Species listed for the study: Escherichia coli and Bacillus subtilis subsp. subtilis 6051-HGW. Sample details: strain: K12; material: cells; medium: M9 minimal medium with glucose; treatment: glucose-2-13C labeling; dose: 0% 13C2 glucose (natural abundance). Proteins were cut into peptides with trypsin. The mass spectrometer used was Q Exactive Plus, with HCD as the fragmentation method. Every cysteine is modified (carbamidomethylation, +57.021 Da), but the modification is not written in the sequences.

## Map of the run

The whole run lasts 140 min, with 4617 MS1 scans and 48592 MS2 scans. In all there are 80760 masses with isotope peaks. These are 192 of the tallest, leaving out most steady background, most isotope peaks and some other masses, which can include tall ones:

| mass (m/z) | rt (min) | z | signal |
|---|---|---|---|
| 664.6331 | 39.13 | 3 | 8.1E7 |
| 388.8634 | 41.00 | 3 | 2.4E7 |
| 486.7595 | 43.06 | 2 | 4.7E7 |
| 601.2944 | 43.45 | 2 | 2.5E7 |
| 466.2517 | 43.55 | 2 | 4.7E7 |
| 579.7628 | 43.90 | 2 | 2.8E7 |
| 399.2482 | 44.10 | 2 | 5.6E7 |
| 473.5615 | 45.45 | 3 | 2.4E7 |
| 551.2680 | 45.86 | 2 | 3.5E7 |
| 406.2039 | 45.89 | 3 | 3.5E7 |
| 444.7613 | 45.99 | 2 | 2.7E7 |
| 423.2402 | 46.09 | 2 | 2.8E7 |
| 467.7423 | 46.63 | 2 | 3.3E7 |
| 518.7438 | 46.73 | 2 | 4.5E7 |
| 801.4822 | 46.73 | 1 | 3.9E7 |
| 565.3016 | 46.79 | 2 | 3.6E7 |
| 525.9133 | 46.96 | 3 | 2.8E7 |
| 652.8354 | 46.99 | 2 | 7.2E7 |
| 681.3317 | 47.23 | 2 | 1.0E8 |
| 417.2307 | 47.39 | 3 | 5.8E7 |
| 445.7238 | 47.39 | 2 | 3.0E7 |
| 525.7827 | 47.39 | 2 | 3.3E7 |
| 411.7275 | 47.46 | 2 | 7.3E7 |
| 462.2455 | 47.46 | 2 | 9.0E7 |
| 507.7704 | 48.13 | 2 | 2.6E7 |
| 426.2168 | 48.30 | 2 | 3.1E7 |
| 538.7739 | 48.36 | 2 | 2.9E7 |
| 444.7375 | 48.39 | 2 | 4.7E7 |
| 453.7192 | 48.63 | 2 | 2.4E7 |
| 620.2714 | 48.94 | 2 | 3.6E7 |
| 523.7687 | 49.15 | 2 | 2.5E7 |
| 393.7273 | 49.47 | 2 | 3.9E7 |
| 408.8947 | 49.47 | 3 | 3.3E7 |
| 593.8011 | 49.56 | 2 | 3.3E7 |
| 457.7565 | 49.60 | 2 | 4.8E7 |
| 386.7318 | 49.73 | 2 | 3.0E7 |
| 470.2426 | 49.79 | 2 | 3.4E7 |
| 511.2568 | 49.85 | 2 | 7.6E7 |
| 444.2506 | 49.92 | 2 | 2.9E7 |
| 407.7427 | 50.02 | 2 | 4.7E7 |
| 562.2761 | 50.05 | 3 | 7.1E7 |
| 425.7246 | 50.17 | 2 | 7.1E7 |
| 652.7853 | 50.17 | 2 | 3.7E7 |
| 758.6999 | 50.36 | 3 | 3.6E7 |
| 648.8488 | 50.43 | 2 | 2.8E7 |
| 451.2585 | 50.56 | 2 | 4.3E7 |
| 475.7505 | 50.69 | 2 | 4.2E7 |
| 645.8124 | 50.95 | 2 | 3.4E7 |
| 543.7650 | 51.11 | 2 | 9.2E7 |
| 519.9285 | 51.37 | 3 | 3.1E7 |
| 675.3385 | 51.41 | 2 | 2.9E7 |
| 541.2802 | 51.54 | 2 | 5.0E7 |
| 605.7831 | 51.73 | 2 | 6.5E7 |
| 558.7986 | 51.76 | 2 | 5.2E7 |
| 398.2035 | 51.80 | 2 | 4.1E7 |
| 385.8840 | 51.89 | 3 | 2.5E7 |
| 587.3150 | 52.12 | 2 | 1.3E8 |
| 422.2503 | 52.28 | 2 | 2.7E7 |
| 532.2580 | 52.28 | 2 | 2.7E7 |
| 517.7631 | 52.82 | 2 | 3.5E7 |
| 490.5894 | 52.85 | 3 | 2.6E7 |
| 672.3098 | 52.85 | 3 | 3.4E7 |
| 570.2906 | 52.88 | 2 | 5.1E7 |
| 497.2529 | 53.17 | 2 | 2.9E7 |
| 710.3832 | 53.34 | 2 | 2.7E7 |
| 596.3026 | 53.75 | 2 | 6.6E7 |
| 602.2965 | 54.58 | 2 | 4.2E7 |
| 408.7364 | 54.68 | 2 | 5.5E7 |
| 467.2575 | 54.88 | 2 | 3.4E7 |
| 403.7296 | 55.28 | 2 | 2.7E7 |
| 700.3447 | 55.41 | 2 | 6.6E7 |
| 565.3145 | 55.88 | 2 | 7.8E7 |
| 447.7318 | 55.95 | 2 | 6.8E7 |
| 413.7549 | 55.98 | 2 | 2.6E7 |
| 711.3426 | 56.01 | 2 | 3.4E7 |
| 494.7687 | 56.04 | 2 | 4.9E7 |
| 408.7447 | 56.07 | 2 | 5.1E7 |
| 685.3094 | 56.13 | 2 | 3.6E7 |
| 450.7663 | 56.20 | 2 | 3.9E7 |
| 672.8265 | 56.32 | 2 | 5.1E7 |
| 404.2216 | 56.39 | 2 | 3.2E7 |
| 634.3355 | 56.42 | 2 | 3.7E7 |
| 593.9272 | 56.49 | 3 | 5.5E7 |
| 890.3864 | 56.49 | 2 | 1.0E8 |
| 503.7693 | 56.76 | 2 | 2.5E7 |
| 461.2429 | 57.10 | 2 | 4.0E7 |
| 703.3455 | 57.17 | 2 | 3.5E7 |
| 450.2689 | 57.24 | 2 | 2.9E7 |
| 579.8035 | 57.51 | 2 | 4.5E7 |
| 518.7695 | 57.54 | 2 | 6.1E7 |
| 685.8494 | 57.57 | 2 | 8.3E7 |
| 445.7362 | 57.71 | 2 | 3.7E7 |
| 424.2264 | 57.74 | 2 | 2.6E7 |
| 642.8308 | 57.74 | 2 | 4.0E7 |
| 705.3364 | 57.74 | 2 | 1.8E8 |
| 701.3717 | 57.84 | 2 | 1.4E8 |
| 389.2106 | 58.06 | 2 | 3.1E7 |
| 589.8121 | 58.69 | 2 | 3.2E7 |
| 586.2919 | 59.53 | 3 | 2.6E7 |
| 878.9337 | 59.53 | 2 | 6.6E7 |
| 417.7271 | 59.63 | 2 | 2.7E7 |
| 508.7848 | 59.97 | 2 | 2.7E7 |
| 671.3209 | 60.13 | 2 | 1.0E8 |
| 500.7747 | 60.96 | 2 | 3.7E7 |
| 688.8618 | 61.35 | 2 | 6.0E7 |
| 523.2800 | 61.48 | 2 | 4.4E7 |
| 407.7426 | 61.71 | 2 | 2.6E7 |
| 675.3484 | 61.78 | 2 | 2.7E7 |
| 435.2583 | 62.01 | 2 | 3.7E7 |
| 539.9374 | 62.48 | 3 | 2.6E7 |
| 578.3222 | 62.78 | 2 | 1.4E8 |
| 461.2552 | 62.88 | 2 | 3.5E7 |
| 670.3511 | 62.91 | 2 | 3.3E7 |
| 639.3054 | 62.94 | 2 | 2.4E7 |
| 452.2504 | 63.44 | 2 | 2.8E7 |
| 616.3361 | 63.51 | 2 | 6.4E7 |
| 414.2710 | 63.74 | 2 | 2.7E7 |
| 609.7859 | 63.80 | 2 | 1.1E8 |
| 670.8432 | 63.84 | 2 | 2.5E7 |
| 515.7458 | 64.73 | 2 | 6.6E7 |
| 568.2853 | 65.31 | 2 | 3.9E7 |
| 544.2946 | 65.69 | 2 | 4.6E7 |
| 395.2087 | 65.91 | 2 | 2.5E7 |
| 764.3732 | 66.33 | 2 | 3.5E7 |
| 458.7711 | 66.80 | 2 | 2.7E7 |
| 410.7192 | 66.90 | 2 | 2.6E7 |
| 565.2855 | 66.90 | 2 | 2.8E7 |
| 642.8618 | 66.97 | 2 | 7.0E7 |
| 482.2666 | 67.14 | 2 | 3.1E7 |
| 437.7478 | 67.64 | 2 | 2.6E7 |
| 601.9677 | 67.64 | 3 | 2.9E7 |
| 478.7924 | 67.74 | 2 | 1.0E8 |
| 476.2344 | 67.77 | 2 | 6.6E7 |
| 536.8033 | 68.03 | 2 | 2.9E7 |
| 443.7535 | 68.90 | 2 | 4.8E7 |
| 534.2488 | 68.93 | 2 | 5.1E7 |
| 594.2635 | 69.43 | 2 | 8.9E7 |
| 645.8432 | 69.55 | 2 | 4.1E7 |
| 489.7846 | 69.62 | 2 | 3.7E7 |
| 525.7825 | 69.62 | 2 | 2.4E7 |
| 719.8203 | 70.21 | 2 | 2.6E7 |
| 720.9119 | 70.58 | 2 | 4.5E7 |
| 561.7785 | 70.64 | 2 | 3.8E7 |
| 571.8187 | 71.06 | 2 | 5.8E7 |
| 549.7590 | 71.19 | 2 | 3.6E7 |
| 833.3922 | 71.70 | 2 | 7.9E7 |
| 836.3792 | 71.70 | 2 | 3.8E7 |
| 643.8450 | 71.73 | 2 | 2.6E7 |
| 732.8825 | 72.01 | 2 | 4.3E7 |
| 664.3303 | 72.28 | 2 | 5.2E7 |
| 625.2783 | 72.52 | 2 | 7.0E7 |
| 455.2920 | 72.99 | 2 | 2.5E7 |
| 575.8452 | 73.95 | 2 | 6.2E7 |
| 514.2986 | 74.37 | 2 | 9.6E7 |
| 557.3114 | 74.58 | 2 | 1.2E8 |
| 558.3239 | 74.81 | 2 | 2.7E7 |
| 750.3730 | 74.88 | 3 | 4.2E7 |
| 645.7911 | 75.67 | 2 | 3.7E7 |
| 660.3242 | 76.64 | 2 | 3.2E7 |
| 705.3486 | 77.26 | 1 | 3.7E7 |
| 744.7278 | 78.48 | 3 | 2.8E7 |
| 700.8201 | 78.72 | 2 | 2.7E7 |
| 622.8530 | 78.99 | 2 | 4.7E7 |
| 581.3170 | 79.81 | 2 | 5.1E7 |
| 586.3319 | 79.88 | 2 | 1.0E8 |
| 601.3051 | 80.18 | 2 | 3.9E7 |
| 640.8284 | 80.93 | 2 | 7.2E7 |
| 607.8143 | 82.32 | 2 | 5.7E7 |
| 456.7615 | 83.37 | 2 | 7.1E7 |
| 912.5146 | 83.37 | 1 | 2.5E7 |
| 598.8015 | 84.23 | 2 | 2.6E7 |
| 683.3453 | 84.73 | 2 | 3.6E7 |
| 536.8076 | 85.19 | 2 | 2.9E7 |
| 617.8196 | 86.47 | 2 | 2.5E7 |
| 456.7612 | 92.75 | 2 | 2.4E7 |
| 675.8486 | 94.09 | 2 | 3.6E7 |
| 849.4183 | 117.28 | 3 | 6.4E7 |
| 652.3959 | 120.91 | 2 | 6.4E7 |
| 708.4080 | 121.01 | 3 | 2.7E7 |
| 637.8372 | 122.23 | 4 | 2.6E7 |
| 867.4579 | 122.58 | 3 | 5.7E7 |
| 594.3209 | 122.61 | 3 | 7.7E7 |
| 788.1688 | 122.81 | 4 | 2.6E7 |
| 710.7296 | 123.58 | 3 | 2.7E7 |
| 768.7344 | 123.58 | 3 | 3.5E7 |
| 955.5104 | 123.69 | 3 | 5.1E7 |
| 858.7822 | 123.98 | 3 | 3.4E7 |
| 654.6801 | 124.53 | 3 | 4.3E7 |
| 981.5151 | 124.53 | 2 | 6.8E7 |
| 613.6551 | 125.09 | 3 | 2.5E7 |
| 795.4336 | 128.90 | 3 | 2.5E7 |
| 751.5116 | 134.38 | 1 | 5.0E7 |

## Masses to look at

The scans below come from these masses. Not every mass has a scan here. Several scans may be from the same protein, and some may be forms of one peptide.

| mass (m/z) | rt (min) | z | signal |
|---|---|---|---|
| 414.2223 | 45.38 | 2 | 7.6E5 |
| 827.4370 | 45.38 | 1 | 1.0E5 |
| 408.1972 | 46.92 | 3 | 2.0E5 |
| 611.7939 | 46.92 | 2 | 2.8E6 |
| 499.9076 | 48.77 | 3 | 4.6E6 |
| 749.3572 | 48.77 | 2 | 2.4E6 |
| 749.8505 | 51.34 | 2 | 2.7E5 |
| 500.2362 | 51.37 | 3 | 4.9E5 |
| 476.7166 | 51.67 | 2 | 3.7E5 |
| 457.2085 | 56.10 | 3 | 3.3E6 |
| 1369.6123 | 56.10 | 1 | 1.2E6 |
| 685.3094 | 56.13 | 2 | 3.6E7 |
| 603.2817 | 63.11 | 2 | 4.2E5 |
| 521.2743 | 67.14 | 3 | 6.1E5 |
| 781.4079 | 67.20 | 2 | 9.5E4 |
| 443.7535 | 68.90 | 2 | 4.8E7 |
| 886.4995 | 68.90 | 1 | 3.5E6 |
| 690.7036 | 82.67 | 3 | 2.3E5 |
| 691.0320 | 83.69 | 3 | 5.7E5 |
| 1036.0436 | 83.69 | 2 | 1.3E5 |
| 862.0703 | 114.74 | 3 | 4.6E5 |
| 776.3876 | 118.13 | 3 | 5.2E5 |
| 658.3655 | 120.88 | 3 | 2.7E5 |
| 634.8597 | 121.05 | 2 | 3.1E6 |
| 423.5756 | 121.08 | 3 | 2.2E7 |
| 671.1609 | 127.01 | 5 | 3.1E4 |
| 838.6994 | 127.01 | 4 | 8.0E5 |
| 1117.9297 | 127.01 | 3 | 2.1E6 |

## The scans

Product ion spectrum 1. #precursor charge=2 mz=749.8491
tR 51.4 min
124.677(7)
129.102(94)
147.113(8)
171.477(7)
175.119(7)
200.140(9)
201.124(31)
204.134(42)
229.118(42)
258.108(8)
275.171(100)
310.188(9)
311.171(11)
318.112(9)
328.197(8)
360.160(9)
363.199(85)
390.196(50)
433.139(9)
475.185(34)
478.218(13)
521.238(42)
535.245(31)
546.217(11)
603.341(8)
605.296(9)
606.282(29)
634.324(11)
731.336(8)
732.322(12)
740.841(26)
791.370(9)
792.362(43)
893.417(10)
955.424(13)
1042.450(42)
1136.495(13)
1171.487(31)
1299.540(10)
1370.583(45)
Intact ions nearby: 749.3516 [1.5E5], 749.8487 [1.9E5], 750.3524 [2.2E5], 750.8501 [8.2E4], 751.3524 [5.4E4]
Assignment: KAQESYWAGN(+0.98)STR
Est. probability: 99%
Other possibilities: none in contention
From: 5-methyltetrahydropteroyltriglutamate--homocysteine methyltransferase (metE, P25665)
Fragment ions: 175.119 is y1+, 200.140 is b2+, 258.108 is internal QE, 310.188 is b3-H2O+, 311.171 is b3-NH3+, 328.197 is b3+, 363.199 is y3+, 478.218 is y4+, 535.245 is y5+, 606.282 is y6+, 740.841 is precursor-H2O++, 792.362 is y7+, 893.417 is b7+, 955.424 is y8+, 1042.450 is y9+, 1136.495 is b10+, 1171.487 is y10+, 1299.540 is y11+, 1370.583 is y12+

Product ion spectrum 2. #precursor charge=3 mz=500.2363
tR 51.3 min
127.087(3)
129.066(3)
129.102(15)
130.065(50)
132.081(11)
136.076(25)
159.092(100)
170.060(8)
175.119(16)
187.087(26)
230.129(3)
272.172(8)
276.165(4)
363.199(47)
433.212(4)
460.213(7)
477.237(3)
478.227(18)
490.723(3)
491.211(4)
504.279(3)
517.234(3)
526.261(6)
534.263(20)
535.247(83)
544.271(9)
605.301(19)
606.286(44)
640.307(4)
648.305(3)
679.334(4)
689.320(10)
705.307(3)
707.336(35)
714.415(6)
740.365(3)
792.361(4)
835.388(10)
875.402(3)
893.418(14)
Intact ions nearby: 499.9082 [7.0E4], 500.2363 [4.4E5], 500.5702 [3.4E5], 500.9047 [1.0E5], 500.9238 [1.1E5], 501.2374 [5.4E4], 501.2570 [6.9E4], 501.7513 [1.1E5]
The same neutral mass as scan 1, at another charge and at about the same time. The peaks in common include that scan's b7+, y1+, y3+, y4+, y5+, y6+ and y7+.
Assignment: KAQESYWAGN(+0.98)STR
Est. probability: 98%
Other possibilities: none in contention
From: 5-methyltetrahydropteroyltriglutamate--homocysteine methyltransferase (metE, P25665)
Fragment ions: 129.066 is internal AG, 136.076 is Y immonium, 159.092 is W immonium, 175.119 is y1+, 276.165 is y2+, 363.199 is y3+, 460.213 is y4-H2O+, 478.227 is y4+, 517.234 is y5-H2O+, 526.261 is b5-H2O+, 535.247 is y5+, 544.271 is b5+, 606.286 is y6+, 689.320 is b6-H2O+, 707.336 is b6+, 792.361 is y7+, 875.402 is b7-H2O+, 893.418 is b7+

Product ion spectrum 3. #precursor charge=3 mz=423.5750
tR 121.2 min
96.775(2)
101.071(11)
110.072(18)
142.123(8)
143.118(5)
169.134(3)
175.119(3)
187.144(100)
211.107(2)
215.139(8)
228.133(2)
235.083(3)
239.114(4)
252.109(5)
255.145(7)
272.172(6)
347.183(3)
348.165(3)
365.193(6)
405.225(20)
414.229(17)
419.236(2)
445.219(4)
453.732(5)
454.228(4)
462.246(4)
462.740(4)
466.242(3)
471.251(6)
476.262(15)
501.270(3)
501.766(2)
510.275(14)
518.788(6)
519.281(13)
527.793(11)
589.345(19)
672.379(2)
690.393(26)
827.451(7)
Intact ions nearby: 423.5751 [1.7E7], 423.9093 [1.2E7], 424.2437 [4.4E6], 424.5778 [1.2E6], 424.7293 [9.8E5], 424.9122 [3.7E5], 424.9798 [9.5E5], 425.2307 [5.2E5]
Assignment: TILNHTLGFPR
Est. probability: 99%
Other possibilities: none in contention
From: 5-methyltetrahydropteroyltriglutamate--homocysteine methyltransferase (metE, P25665)
Fragment ions: 110.072 is H immonium, 175.119 is y1+, 187.144 is a2+, 215.139 is b2+, 228.133 is internal LN, 239.114 is internal HT, 252.109 is internal NH, 255.145 is y2-NH3+, 272.172 is y2+, 365.193 is internal LNH, 405.225 is y7-H2O++, 414.229 is y7++, 419.236 is y3+, 462.246 is y8-H2O++, 462.740 is y8-NH3++, 466.242 is internal LNHT, 471.251 is y8++, 476.262 is y4+, 518.788 is y9-H2O++, 519.281 is y9-NH3++, 527.793 is y9++, 589.345 is y5+, 672.379 is y6-H2O+, 690.393 is y6+, 827.451 is y7+

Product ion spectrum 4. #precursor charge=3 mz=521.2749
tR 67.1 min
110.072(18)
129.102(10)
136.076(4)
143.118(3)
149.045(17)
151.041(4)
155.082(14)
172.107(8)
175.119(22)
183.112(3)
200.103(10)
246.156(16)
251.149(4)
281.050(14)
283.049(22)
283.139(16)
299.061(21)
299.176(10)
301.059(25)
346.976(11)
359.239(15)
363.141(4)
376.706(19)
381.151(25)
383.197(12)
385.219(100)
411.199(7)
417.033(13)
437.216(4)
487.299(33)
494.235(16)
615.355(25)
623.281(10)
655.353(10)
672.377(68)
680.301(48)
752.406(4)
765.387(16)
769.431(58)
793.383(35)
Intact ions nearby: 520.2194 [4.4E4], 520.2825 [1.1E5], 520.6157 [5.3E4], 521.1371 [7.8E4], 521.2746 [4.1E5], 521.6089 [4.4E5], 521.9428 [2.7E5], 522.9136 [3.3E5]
Assignment: DQHLEGLPGQQIAR
Est. probability: 99%
Other possibilities: none in contention
From: High-affinity branched-chain amino acid transport ATP-binding protein LivG (livG, P0A9S8)
Fragment ions: 110.072 is H immonium, 155.082 is internal PG, 175.119 is y1+, 246.156 is y2+, 251.149 is internal HL, 283.139 is internal PGQ, 359.239 is y3+, 363.141 is b3-H2O+, 376.706 is y7-NH3++, 381.151 is b3+, 385.219 is y7++, 411.199 is internal PGQQ, 437.216 is internal HLEG, 487.299 is y4+, 494.235 is b4+, 615.355 is y5+, 623.281 is b5+, 655.353 is y6-NH3+, 672.377 is y6+, 680.301 is b6+, 752.406 is y7-NH3+, 765.387 is a7+, 769.431 is y7+, 793.383 is b7+

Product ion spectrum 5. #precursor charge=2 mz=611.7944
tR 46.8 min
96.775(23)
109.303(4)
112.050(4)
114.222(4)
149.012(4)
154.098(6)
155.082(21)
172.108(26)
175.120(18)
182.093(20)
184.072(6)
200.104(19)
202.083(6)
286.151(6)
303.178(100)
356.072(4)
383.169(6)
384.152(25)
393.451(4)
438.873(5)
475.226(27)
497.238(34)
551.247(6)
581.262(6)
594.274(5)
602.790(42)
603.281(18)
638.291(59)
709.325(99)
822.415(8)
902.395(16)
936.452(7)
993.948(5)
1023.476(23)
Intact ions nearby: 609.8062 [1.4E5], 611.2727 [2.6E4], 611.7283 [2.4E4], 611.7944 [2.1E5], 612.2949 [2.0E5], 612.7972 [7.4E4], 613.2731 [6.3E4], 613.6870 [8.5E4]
Assignment: QASNLAYGDQR
Est. probability: 99%
Other possibilities: none in contention
From: High-affinity branched-chain amino acid transport ATP-binding protein LivG (livG, P0A9S8)
Fragment ions: 172.108 is a2+, 175.120 is y1+, 182.093 is b2-H2O+, 184.072 is internal SN-H2O, 200.104 is b2+, 202.083 is internal SN, 286.151 is y2-NH3+, 303.178 is y2+, 383.169 is b4-H2O+, 384.152 is b4-NH3+, 475.226 is y4+, 497.238 is b5-NH3+, 602.790 is precursor-H2O++, 603.281 is precursor-NH3++, 638.291 is y5+, 709.325 is y6+, 822.415 is y7+, 902.395 is b9-H2O+, 936.452 is y8+, 1023.476 is y9+

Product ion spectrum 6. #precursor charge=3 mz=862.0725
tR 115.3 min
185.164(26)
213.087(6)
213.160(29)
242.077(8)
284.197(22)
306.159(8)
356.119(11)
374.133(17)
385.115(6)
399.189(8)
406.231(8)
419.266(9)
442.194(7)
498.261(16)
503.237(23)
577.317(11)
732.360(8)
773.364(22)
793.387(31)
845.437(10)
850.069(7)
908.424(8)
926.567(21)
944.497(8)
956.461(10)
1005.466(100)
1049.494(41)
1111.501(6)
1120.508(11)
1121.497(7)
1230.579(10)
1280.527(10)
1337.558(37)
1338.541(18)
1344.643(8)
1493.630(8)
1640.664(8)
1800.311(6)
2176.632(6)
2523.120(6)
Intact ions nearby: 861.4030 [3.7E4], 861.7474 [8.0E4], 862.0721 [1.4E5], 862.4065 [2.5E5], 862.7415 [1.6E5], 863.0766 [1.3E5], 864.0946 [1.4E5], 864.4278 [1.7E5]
Assignment: VIAYPTEAVFGVGCDPDSETAVMR
Est. probability: 99%
Other possibilities: none in contention
From: Threonylcarbamoyl-AMP synthase (tsaC, Q8X8F8)
Fragment ions: 185.164 is a2+, 213.087 is internal DP, 213.160 is b2+, 284.197 is b3+, 306.159 is y2+, 399.189 is internal PTEA, 503.237 is y9++, 577.317 is y5+, 793.387 is y7+, 845.437 is b8+, 908.424 is y8+, 944.497 is b9+, 1005.466 is y9+, 1120.508 is y10+, 1280.527 is y11+, 1337.558 is y12+, 1493.630 is y14+

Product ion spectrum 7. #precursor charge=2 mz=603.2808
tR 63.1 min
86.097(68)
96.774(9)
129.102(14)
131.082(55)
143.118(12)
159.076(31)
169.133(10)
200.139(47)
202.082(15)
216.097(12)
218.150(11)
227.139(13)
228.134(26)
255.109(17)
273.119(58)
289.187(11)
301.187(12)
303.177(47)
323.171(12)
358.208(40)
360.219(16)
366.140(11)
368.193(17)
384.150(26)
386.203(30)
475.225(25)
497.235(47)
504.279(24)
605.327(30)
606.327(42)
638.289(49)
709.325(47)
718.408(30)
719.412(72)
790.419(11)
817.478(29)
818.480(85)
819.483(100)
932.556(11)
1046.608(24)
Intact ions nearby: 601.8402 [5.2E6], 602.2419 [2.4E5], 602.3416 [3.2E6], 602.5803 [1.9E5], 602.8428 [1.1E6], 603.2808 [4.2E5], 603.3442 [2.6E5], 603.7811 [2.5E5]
Relative to scan 5, this peptide measures about 17.03 Da lighter. Shared peaks include scan 5's y2+, y4+, y5+ and y6+.
Assignment: (-17.03)-QASNLAYGDQR
Est. probability: 99%
Other possibilities: none in contention
From: High-affinity branched-chain amino acid transport ATP-binding protein LivG (livG, P0A9S8)
Fragment ions: 86.097 is L/I immonium, 303.177 is y2+, 366.140 is b4-H2O+, 384.150 is b4+, 475.225 is y4+, 497.235 is b5+, 638.289 is y5+, 709.325 is y6+
Likely interfering peptide: SAGGIVLTGSAAAK, charge 2, m/z 601.84; its peaks: 159.076 is b2+, 216.097 is b3+, 218.150 is y2+, 273.119 is b4+, 289.187 is y3+, 386.203 is b5+, 504.279 is y6+, 605.327 is y7+, 718.408 is y8+, 817.478 is y9+

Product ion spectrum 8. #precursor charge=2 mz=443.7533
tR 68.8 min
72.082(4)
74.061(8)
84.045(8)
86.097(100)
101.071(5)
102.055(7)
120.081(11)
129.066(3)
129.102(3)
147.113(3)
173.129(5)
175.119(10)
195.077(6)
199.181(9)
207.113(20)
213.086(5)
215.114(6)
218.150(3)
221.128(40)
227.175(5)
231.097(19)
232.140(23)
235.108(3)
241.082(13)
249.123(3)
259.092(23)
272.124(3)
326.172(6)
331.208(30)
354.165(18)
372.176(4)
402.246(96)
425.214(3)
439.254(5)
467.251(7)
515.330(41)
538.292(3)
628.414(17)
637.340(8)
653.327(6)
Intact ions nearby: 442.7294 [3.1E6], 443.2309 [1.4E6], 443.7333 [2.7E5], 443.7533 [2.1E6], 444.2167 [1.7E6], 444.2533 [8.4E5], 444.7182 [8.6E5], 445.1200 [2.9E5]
Assignment: EELLAVGR
Est. probability: 99%
Other possibilities: none in contention
From: 5-methyltetrahydropteroyltriglutamate--homocysteine methyltransferase (metE, P25665)
Fragment ions: 72.082 is V immonium, 84.045 is E-H2O immonium, 86.097 is L/I immonium, 102.055 is a1+, 175.119 is y1+, 199.181 is internal LL-CO, 215.114 is y2-NH3+, 227.175 is internal LL, 231.097 is a2+, 232.140 is y2+, 241.082 is b2-H2O+, 259.092 is b2+, 331.208 is y3+, 354.165 is b3-H2O+, 372.176 is b3+, 402.246 is y4+, 467.251 is b4-H2O+, 515.330 is y5+, 538.292 is b5-H2O+, 628.414 is y6+

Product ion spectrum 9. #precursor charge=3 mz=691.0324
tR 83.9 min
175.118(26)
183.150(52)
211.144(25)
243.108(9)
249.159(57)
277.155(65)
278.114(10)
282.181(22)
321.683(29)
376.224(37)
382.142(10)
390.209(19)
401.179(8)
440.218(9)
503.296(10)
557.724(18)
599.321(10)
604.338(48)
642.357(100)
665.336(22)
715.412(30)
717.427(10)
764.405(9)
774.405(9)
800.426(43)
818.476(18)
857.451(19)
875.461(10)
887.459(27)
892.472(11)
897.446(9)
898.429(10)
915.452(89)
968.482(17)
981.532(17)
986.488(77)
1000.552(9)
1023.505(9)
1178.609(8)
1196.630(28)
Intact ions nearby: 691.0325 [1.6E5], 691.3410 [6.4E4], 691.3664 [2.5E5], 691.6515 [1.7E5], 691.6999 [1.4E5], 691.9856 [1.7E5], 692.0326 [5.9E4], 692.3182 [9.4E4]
Assignment: IYVVNQGTPLAN(+0.98)GTPEQIR
Est. probability: 99%
Other possibilities: none in contention
From: High-affinity branched-chain amino acid transport ATP-binding protein LivG (livG, P0A9S8)
Fragment ions: 175.118 is y1+, 183.150 is internal PL-CO, 211.144 is internal PL, 243.108 is internal NQ, 249.159 is a2+, 277.155 is b2+, 282.181 is internal PLA, 321.683 is y5++, 376.224 is b3+, 401.179 is internal NQGT, 642.357 is y5+, 774.405 is b7+, 800.426 is y7+, 857.451 is b8-H2O+, 875.461 is b8+, 897.446 is y8-H2O+, 898.429 is y8-NH3+, 915.452 is y8+, 968.482 is y9-H2O+, 986.488 is y9+, 1178.609 is y11-H2O+, 1196.630 is y11+

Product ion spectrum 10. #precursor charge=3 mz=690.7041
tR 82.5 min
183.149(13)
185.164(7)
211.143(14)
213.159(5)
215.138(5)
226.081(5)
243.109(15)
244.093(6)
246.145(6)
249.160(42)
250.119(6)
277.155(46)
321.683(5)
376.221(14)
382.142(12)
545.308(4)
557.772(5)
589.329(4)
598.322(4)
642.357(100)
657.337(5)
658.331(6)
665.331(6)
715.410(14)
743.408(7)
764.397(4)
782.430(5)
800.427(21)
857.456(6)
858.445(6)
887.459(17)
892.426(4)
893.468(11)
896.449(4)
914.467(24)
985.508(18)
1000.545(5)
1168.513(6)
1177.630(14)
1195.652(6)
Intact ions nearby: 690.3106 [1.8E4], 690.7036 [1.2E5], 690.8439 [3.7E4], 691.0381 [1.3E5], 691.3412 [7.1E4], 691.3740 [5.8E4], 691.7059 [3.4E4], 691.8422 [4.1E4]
Against scan 9, the neutral mass is about 0.98 Da lighter. Recurring here: scan 9's b2+, b3+, y5+, y5++ and y7+. Moved by the same mass: scan 9's y8+ to 914.467, y9+ to 985.508, y11+ to 1195.652.
Assignment: IYVVNQGTPLANGTPEQIR
Est. probability: 99%
Other possibilities: none in contention
From: High-affinity branched-chain amino acid transport ATP-binding protein LivG (livG, P0A9S8)
Fragment ions: 183.149 is internal PL-CO, 211.143 is internal PL, 243.109 is internal NQ, 249.160 is a2+, 277.155 is b2+, 321.683 is y5++, 376.221 is b3+, 545.308 is y4+, 589.329 is b5+, 598.322 is y11++, 642.357 is y5+, 743.408 is y6+, 782.430 is y7-H2O+, 800.427 is y7+, 857.456 is b8-H2O+, 858.445 is b8-NH3+, 896.449 is y8-H2O+, 914.467 is y8+, 985.508 is y9+, 1177.630 is y11-H2O+, 1195.652 is y11+

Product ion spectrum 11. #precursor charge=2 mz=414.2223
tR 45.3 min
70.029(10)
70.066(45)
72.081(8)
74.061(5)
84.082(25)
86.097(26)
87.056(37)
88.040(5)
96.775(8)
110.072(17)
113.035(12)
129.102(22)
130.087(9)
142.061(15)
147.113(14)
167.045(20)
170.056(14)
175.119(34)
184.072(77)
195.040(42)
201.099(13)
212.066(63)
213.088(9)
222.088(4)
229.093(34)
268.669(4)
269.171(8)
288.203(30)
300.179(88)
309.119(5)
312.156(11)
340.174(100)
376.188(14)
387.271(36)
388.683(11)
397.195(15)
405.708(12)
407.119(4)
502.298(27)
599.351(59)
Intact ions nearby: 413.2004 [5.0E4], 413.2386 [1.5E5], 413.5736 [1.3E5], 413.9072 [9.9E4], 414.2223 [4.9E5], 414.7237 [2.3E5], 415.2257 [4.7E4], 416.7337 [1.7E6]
Assignment: NNPDVIR
Est. probability: 99%
Other possibilities: none in contention
From: High-affinity branched-chain amino acid transport ATP-binding protein LivG (livG, P0A9S8)
Fragment ions: 70.066 is P immonium, 72.081 is V immonium, 86.097 is L/I immonium, 87.056 is a1+, 88.040 is D immonium, 175.119 is y1+, 201.099 is a2+, 212.066 is b2-NH3+, 213.088 is internal PD, 229.093 is b2+, 288.203 is y2+, 300.179 is y5++, 309.119 is b3-NH3+, 312.156 is internal PDV, 387.271 is y3+, 405.708 is precursor-NH3++, 502.298 is y4+, 599.351 is y5+

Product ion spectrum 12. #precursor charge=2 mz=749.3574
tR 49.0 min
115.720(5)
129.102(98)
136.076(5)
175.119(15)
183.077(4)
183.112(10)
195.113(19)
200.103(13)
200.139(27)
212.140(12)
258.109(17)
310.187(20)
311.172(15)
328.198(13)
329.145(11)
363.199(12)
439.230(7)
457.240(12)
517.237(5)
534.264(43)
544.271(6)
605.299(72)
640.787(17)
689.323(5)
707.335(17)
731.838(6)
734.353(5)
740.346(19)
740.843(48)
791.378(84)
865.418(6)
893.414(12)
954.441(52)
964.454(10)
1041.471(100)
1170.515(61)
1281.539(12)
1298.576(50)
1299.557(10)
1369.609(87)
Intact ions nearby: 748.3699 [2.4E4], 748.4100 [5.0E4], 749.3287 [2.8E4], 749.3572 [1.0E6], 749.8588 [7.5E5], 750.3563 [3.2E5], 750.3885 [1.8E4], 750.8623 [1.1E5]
Against scan 1, the neutral mass is about 0.98 Da lighter. The peaks in common include scan 1's b2+, b3+, b7+, y1+ and y3+. Shifted by that mass: that scan's y5+ to 534.264, y6+ to 605.299, y7+ to 791.378, y8+ to 954.441, y9+ to 1041.471.
Assignment: KAQESYWAGNSTR
Est. probability: 99%
Other possibilities: none in contention
From: 5-methyltetrahydropteroyltriglutamate--homocysteine methyltransferase (metE, P25665)
Fragment ions: 136.076 is Y immonium, 175.119 is y1+, 183.112 is b2-NH3+, 200.103 is internal AQ, 200.139 is b2+, 258.109 is internal QE, 310.187 is b3-H2O+, 311.172 is b3-NH3+, 328.198 is b3+, 329.145 is internal AQE, 363.199 is y3+, 439.230 is b4-H2O+, 457.240 is b4+, 517.237 is y5-NH3+, 534.264 is y5+, 544.271 is b5+, 605.299 is y6+, 640.787 is y11-H2O++, 689.323 is b6-H2O+, 707.335 is b6+, 740.346 is precursor-H2O++, 740.843 is precursor-NH3++, 791.378 is y7+, 865.418 is a7+, 893.414 is b7+, 954.441 is y8+, 964.454 is b8+, 1041.471 is y9+, 1170.515 is y10+, 1281.539 is y11-NH3+, 1298.576 is y11+, 1369.609 is y12+

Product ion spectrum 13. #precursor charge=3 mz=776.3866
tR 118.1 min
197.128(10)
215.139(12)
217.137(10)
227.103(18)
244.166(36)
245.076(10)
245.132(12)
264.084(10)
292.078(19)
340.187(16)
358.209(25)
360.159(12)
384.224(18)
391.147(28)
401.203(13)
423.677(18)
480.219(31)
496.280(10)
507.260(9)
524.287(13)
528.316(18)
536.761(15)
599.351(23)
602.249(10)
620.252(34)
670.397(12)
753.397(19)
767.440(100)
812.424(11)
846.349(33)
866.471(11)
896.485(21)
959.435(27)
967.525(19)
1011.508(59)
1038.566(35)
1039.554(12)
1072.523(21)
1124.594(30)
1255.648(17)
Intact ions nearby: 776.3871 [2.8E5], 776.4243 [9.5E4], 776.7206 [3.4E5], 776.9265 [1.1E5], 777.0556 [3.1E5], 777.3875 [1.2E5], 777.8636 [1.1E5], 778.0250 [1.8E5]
Assignment: CMVTQPEILMLDEPAAGLNPK
Est. probability: 99%
Other possibilities: none in contention
From: High-affinity branched-chain amino acid transport ATP-binding protein LivG (livG, P0A9S8)
Fragment ions: 217.137 is internal LM-CO, 227.103 is internal PE, 244.166 is y2+, 245.076 is internal DE, 245.132 is internal LM, 264.084 is a2+, 292.078 is b2+, 340.187 is internal PEI, 358.209 is y3+, 360.159 is internal MLD, 384.224 is y8++, 391.147 is b3+, 528.316 is y5+, 599.351 is y6+, 602.249 is b5-H2O+, 620.252 is b5+, 767.440 is y8+, 846.349 is b7+, 896.485 is y9+, 959.435 is b8+, 1011.508 is y10+, 1072.523 is b9+, 1124.594 is y11+

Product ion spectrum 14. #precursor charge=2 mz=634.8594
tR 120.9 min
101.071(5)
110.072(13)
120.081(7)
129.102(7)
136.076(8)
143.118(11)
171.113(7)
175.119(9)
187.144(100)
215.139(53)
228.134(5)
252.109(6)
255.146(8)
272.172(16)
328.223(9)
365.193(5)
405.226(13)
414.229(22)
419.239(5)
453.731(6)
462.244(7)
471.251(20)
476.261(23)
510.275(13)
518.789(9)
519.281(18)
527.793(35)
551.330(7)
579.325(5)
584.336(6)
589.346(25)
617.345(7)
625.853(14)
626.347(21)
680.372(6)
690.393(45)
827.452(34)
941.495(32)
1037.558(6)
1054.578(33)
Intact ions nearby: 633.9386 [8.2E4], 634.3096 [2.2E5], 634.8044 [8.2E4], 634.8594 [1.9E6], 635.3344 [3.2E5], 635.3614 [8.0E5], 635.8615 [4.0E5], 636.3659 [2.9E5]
The same neutral mass as scan 3, in a different charge state and at about the same time. Recurring here: that scan's y3+, y4+, y5+, y6+, y7+, y7++, y8++ and y9++.
Assignment: TILNHTLGFPR
Est. probability: 99%
Other possibilities: none in contention
From: 5-methyltetrahydropteroyltriglutamate--homocysteine methyltransferase (metE, P25665)
Fragment ions: 110.072 is H immonium, 120.081 is F immonium, 143.118 is internal LG-CO, 171.113 is internal LG, 175.119 is y1+, 187.144 is a2+, 215.139 is b2+, 228.134 is internal LN, 252.109 is internal NH, 255.146 is y2-NH3+, 272.172 is y2+, 328.223 is b3+, 365.193 is internal LNH, 405.226 is y7-H2O++, 414.229 is y7++, 419.239 is y3+, 462.244 is y8-H2O++, 471.251 is y8++, 476.261 is y4+, 518.789 is y9-H2O++, 519.281 is y9-NH3++, 527.793 is y9++, 551.330 is a5+, 579.325 is b5+, 584.336 is y10++, 589.346 is y5+, 625.853 is precursor-H2O++, 626.347 is precursor-NH3++, 680.372 is b6+, 690.393 is y6+, 827.452 is y7+, 941.495 is y8+, 1037.558 is y9-NH3+, 1054.578 is y9+

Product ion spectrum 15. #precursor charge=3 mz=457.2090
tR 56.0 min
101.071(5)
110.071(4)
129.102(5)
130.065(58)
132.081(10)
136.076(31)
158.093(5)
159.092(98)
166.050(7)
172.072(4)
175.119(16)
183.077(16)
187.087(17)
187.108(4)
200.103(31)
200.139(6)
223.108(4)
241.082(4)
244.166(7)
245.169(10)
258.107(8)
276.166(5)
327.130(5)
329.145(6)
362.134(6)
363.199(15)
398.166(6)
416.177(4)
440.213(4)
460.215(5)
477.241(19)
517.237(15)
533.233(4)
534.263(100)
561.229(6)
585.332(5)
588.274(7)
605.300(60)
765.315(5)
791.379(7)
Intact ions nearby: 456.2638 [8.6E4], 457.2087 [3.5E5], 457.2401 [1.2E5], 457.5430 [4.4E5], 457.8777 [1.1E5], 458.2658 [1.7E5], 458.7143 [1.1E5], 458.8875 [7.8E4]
Against scan 12, this peptide measures about 128.10 Da lighter. Recurring here: scan 12's y1+, y3+, y5+, y6+ and y7+. Moved by the same mass: that scan's b3+ to 200.103 (b2+ here), b4+ to 329.145 (b3+ here), b5+ to 416.177 (b4+ here), b7+ to 765.315 (b6+ here).
Assignment: AQESYWAGNSTR
Est. probability: 99%
Other possibilities: none in contention
From: 5-methyltetrahydropteroyltriglutamate--homocysteine methyltransferase (metE, P25665)
Fragment ions: 101.071 is Q immonium, 136.076 is Y immonium, 158.093 is y1-NH3+, 159.092 is W immonium, 172.072 is internal GN, 175.119 is y1+, 183.077 is b2-NH3+, 200.103 is b2+, 258.107 is internal QE, 276.166 is y2+, 329.145 is b3+, 363.199 is y3+, 398.166 is b4-H2O+, 416.177 is b4+, 460.215 is y4-NH3+, 477.241 is y4+, 517.237 is y5-NH3+, 534.263 is y5+, 561.229 is b5-H2O+, 588.274 is y6-NH3+, 605.300 is y6+, 765.315 is b6+, 791.379 is y7+

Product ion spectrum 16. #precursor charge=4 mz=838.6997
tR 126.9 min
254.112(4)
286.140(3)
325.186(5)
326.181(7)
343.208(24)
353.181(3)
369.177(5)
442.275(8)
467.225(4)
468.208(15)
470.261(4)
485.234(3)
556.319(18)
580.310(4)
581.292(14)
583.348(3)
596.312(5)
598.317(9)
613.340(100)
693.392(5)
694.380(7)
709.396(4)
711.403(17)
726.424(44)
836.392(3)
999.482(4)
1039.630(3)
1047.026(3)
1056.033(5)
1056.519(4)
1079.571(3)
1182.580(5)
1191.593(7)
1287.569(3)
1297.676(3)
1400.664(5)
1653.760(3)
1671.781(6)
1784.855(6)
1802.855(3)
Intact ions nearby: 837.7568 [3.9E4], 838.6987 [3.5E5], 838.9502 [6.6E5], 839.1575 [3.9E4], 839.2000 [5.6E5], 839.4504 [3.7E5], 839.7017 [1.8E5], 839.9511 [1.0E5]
Assignment: QAGIDLLPVGDFAWYDHVLTTSLLLGNVPAR
Est. probability: 90%
Other possibilities: none in contention
From: 5-methyltetrahydropteroyltriglutamate--homocysteine methyltransferase (metE, P25665)
Fragment ions: 286.140 is internal GID, 326.181 is y3-NH3+, 343.208 is y3+, 353.181 is b4-NH3+, 369.177 is internal PVGD, 442.275 is y4+, 467.225 is b5-H2O+, 468.208 is b5-NH3+, 485.234 is b5+, 556.319 is y5+, 580.310 is b6-H2O+, 581.292 is b6-NH3+, 596.312 is y6-NH3+, 598.317 is b6+, 613.340 is y6+, 693.392 is b7-H2O+, 694.380 is b7-NH3+, 711.403 is b7+, 726.424 is y7+, 999.482 is b18++, 1039.630 is y10+, 1047.026 is b19-H2O++, 1056.033 is b19++, 1079.571 is b11+, 1191.593 is b22-H2O++, 1297.676 is b13+

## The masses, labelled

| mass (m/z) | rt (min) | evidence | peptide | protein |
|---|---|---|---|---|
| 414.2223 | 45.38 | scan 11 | NNPDVIR | livG |
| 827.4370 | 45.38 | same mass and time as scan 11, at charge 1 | NNPDVIR | livG |
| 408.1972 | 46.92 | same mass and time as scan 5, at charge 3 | QASNLAYGDQR | livG |
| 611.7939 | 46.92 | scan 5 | QASNLAYGDQR | livG |
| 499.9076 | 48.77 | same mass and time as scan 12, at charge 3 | KAQESYWAGNSTR | metE |
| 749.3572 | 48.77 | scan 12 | KAQESYWAGNSTR | metE |
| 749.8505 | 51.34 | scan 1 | KAQESYWAGN(+0.98)STR | metE |
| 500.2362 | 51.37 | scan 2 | KAQESYWAGN(+0.98)STR | metE |
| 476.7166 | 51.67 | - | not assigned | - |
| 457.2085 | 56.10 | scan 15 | AQESYWAGNSTR | metE |
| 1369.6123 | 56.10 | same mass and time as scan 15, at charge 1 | AQESYWAGNSTR | metE |
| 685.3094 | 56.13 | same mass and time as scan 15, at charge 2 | AQESYWAGNSTR | metE |
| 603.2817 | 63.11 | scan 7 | (-17.03)-QASNLAYGDQR | livG |
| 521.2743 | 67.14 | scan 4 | DQHLEGLPGQQIAR | livG |
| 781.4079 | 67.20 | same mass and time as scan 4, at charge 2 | DQHLEGLPGQQIAR | livG |
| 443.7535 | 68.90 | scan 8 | EELLAVGR | metE |
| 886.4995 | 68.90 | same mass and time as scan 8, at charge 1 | EELLAVGR | metE |
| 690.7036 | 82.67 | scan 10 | IYVVNQGTPLANGTPEQIR | livG |
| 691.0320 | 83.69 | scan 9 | IYVVNQGTPLAN(+0.98)GTPEQIR | livG |
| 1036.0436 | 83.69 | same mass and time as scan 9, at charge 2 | IYVVNQGTPLAN(+0.98)GTPEQIR | livG |
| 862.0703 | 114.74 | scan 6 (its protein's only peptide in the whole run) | VIAYPTEAVFGVGCDPDSETAVMR | tsaC (rests on one peptide) |
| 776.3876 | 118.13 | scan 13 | CMVTQPEILMLDEPAAGLNPK | livG |
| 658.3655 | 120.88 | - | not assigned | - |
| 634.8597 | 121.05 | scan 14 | TILNHTLGFPR | metE |
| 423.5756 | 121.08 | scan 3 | TILNHTLGFPR | metE |
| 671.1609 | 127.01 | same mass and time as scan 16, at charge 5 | QAGIDLLPVGDFAWYDHVLTTSLLLGNVPAR | metE |
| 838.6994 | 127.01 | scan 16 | QAGIDLLPVGDFAWYDHVLTTSLLLGNVPAR | metE |
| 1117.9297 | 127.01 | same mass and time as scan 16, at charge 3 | QAGIDLLPVGDFAWYDHVLTTSLLLGNVPAR | metE |

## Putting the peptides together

- Scans 1, 2, 3, 8, 12, 14, 15 and 16: 5 peptides of 5-methyltetrahydropteroyltriglutamate--homocysteine methyltransferase (metE, P25665). These scans cover residues 2-12, 21-41 and 53-83 of its 753 residues.
- Scans 4, 5, 7, 9, 10, 11 and 13: 5 peptides of High-affinity branched-chain amino acid transport ATP-binding protein LivG (livG, P0A9S8). These scans cover residues 66-79, 150-160, 167-187 and 224-249 of its 255 residues.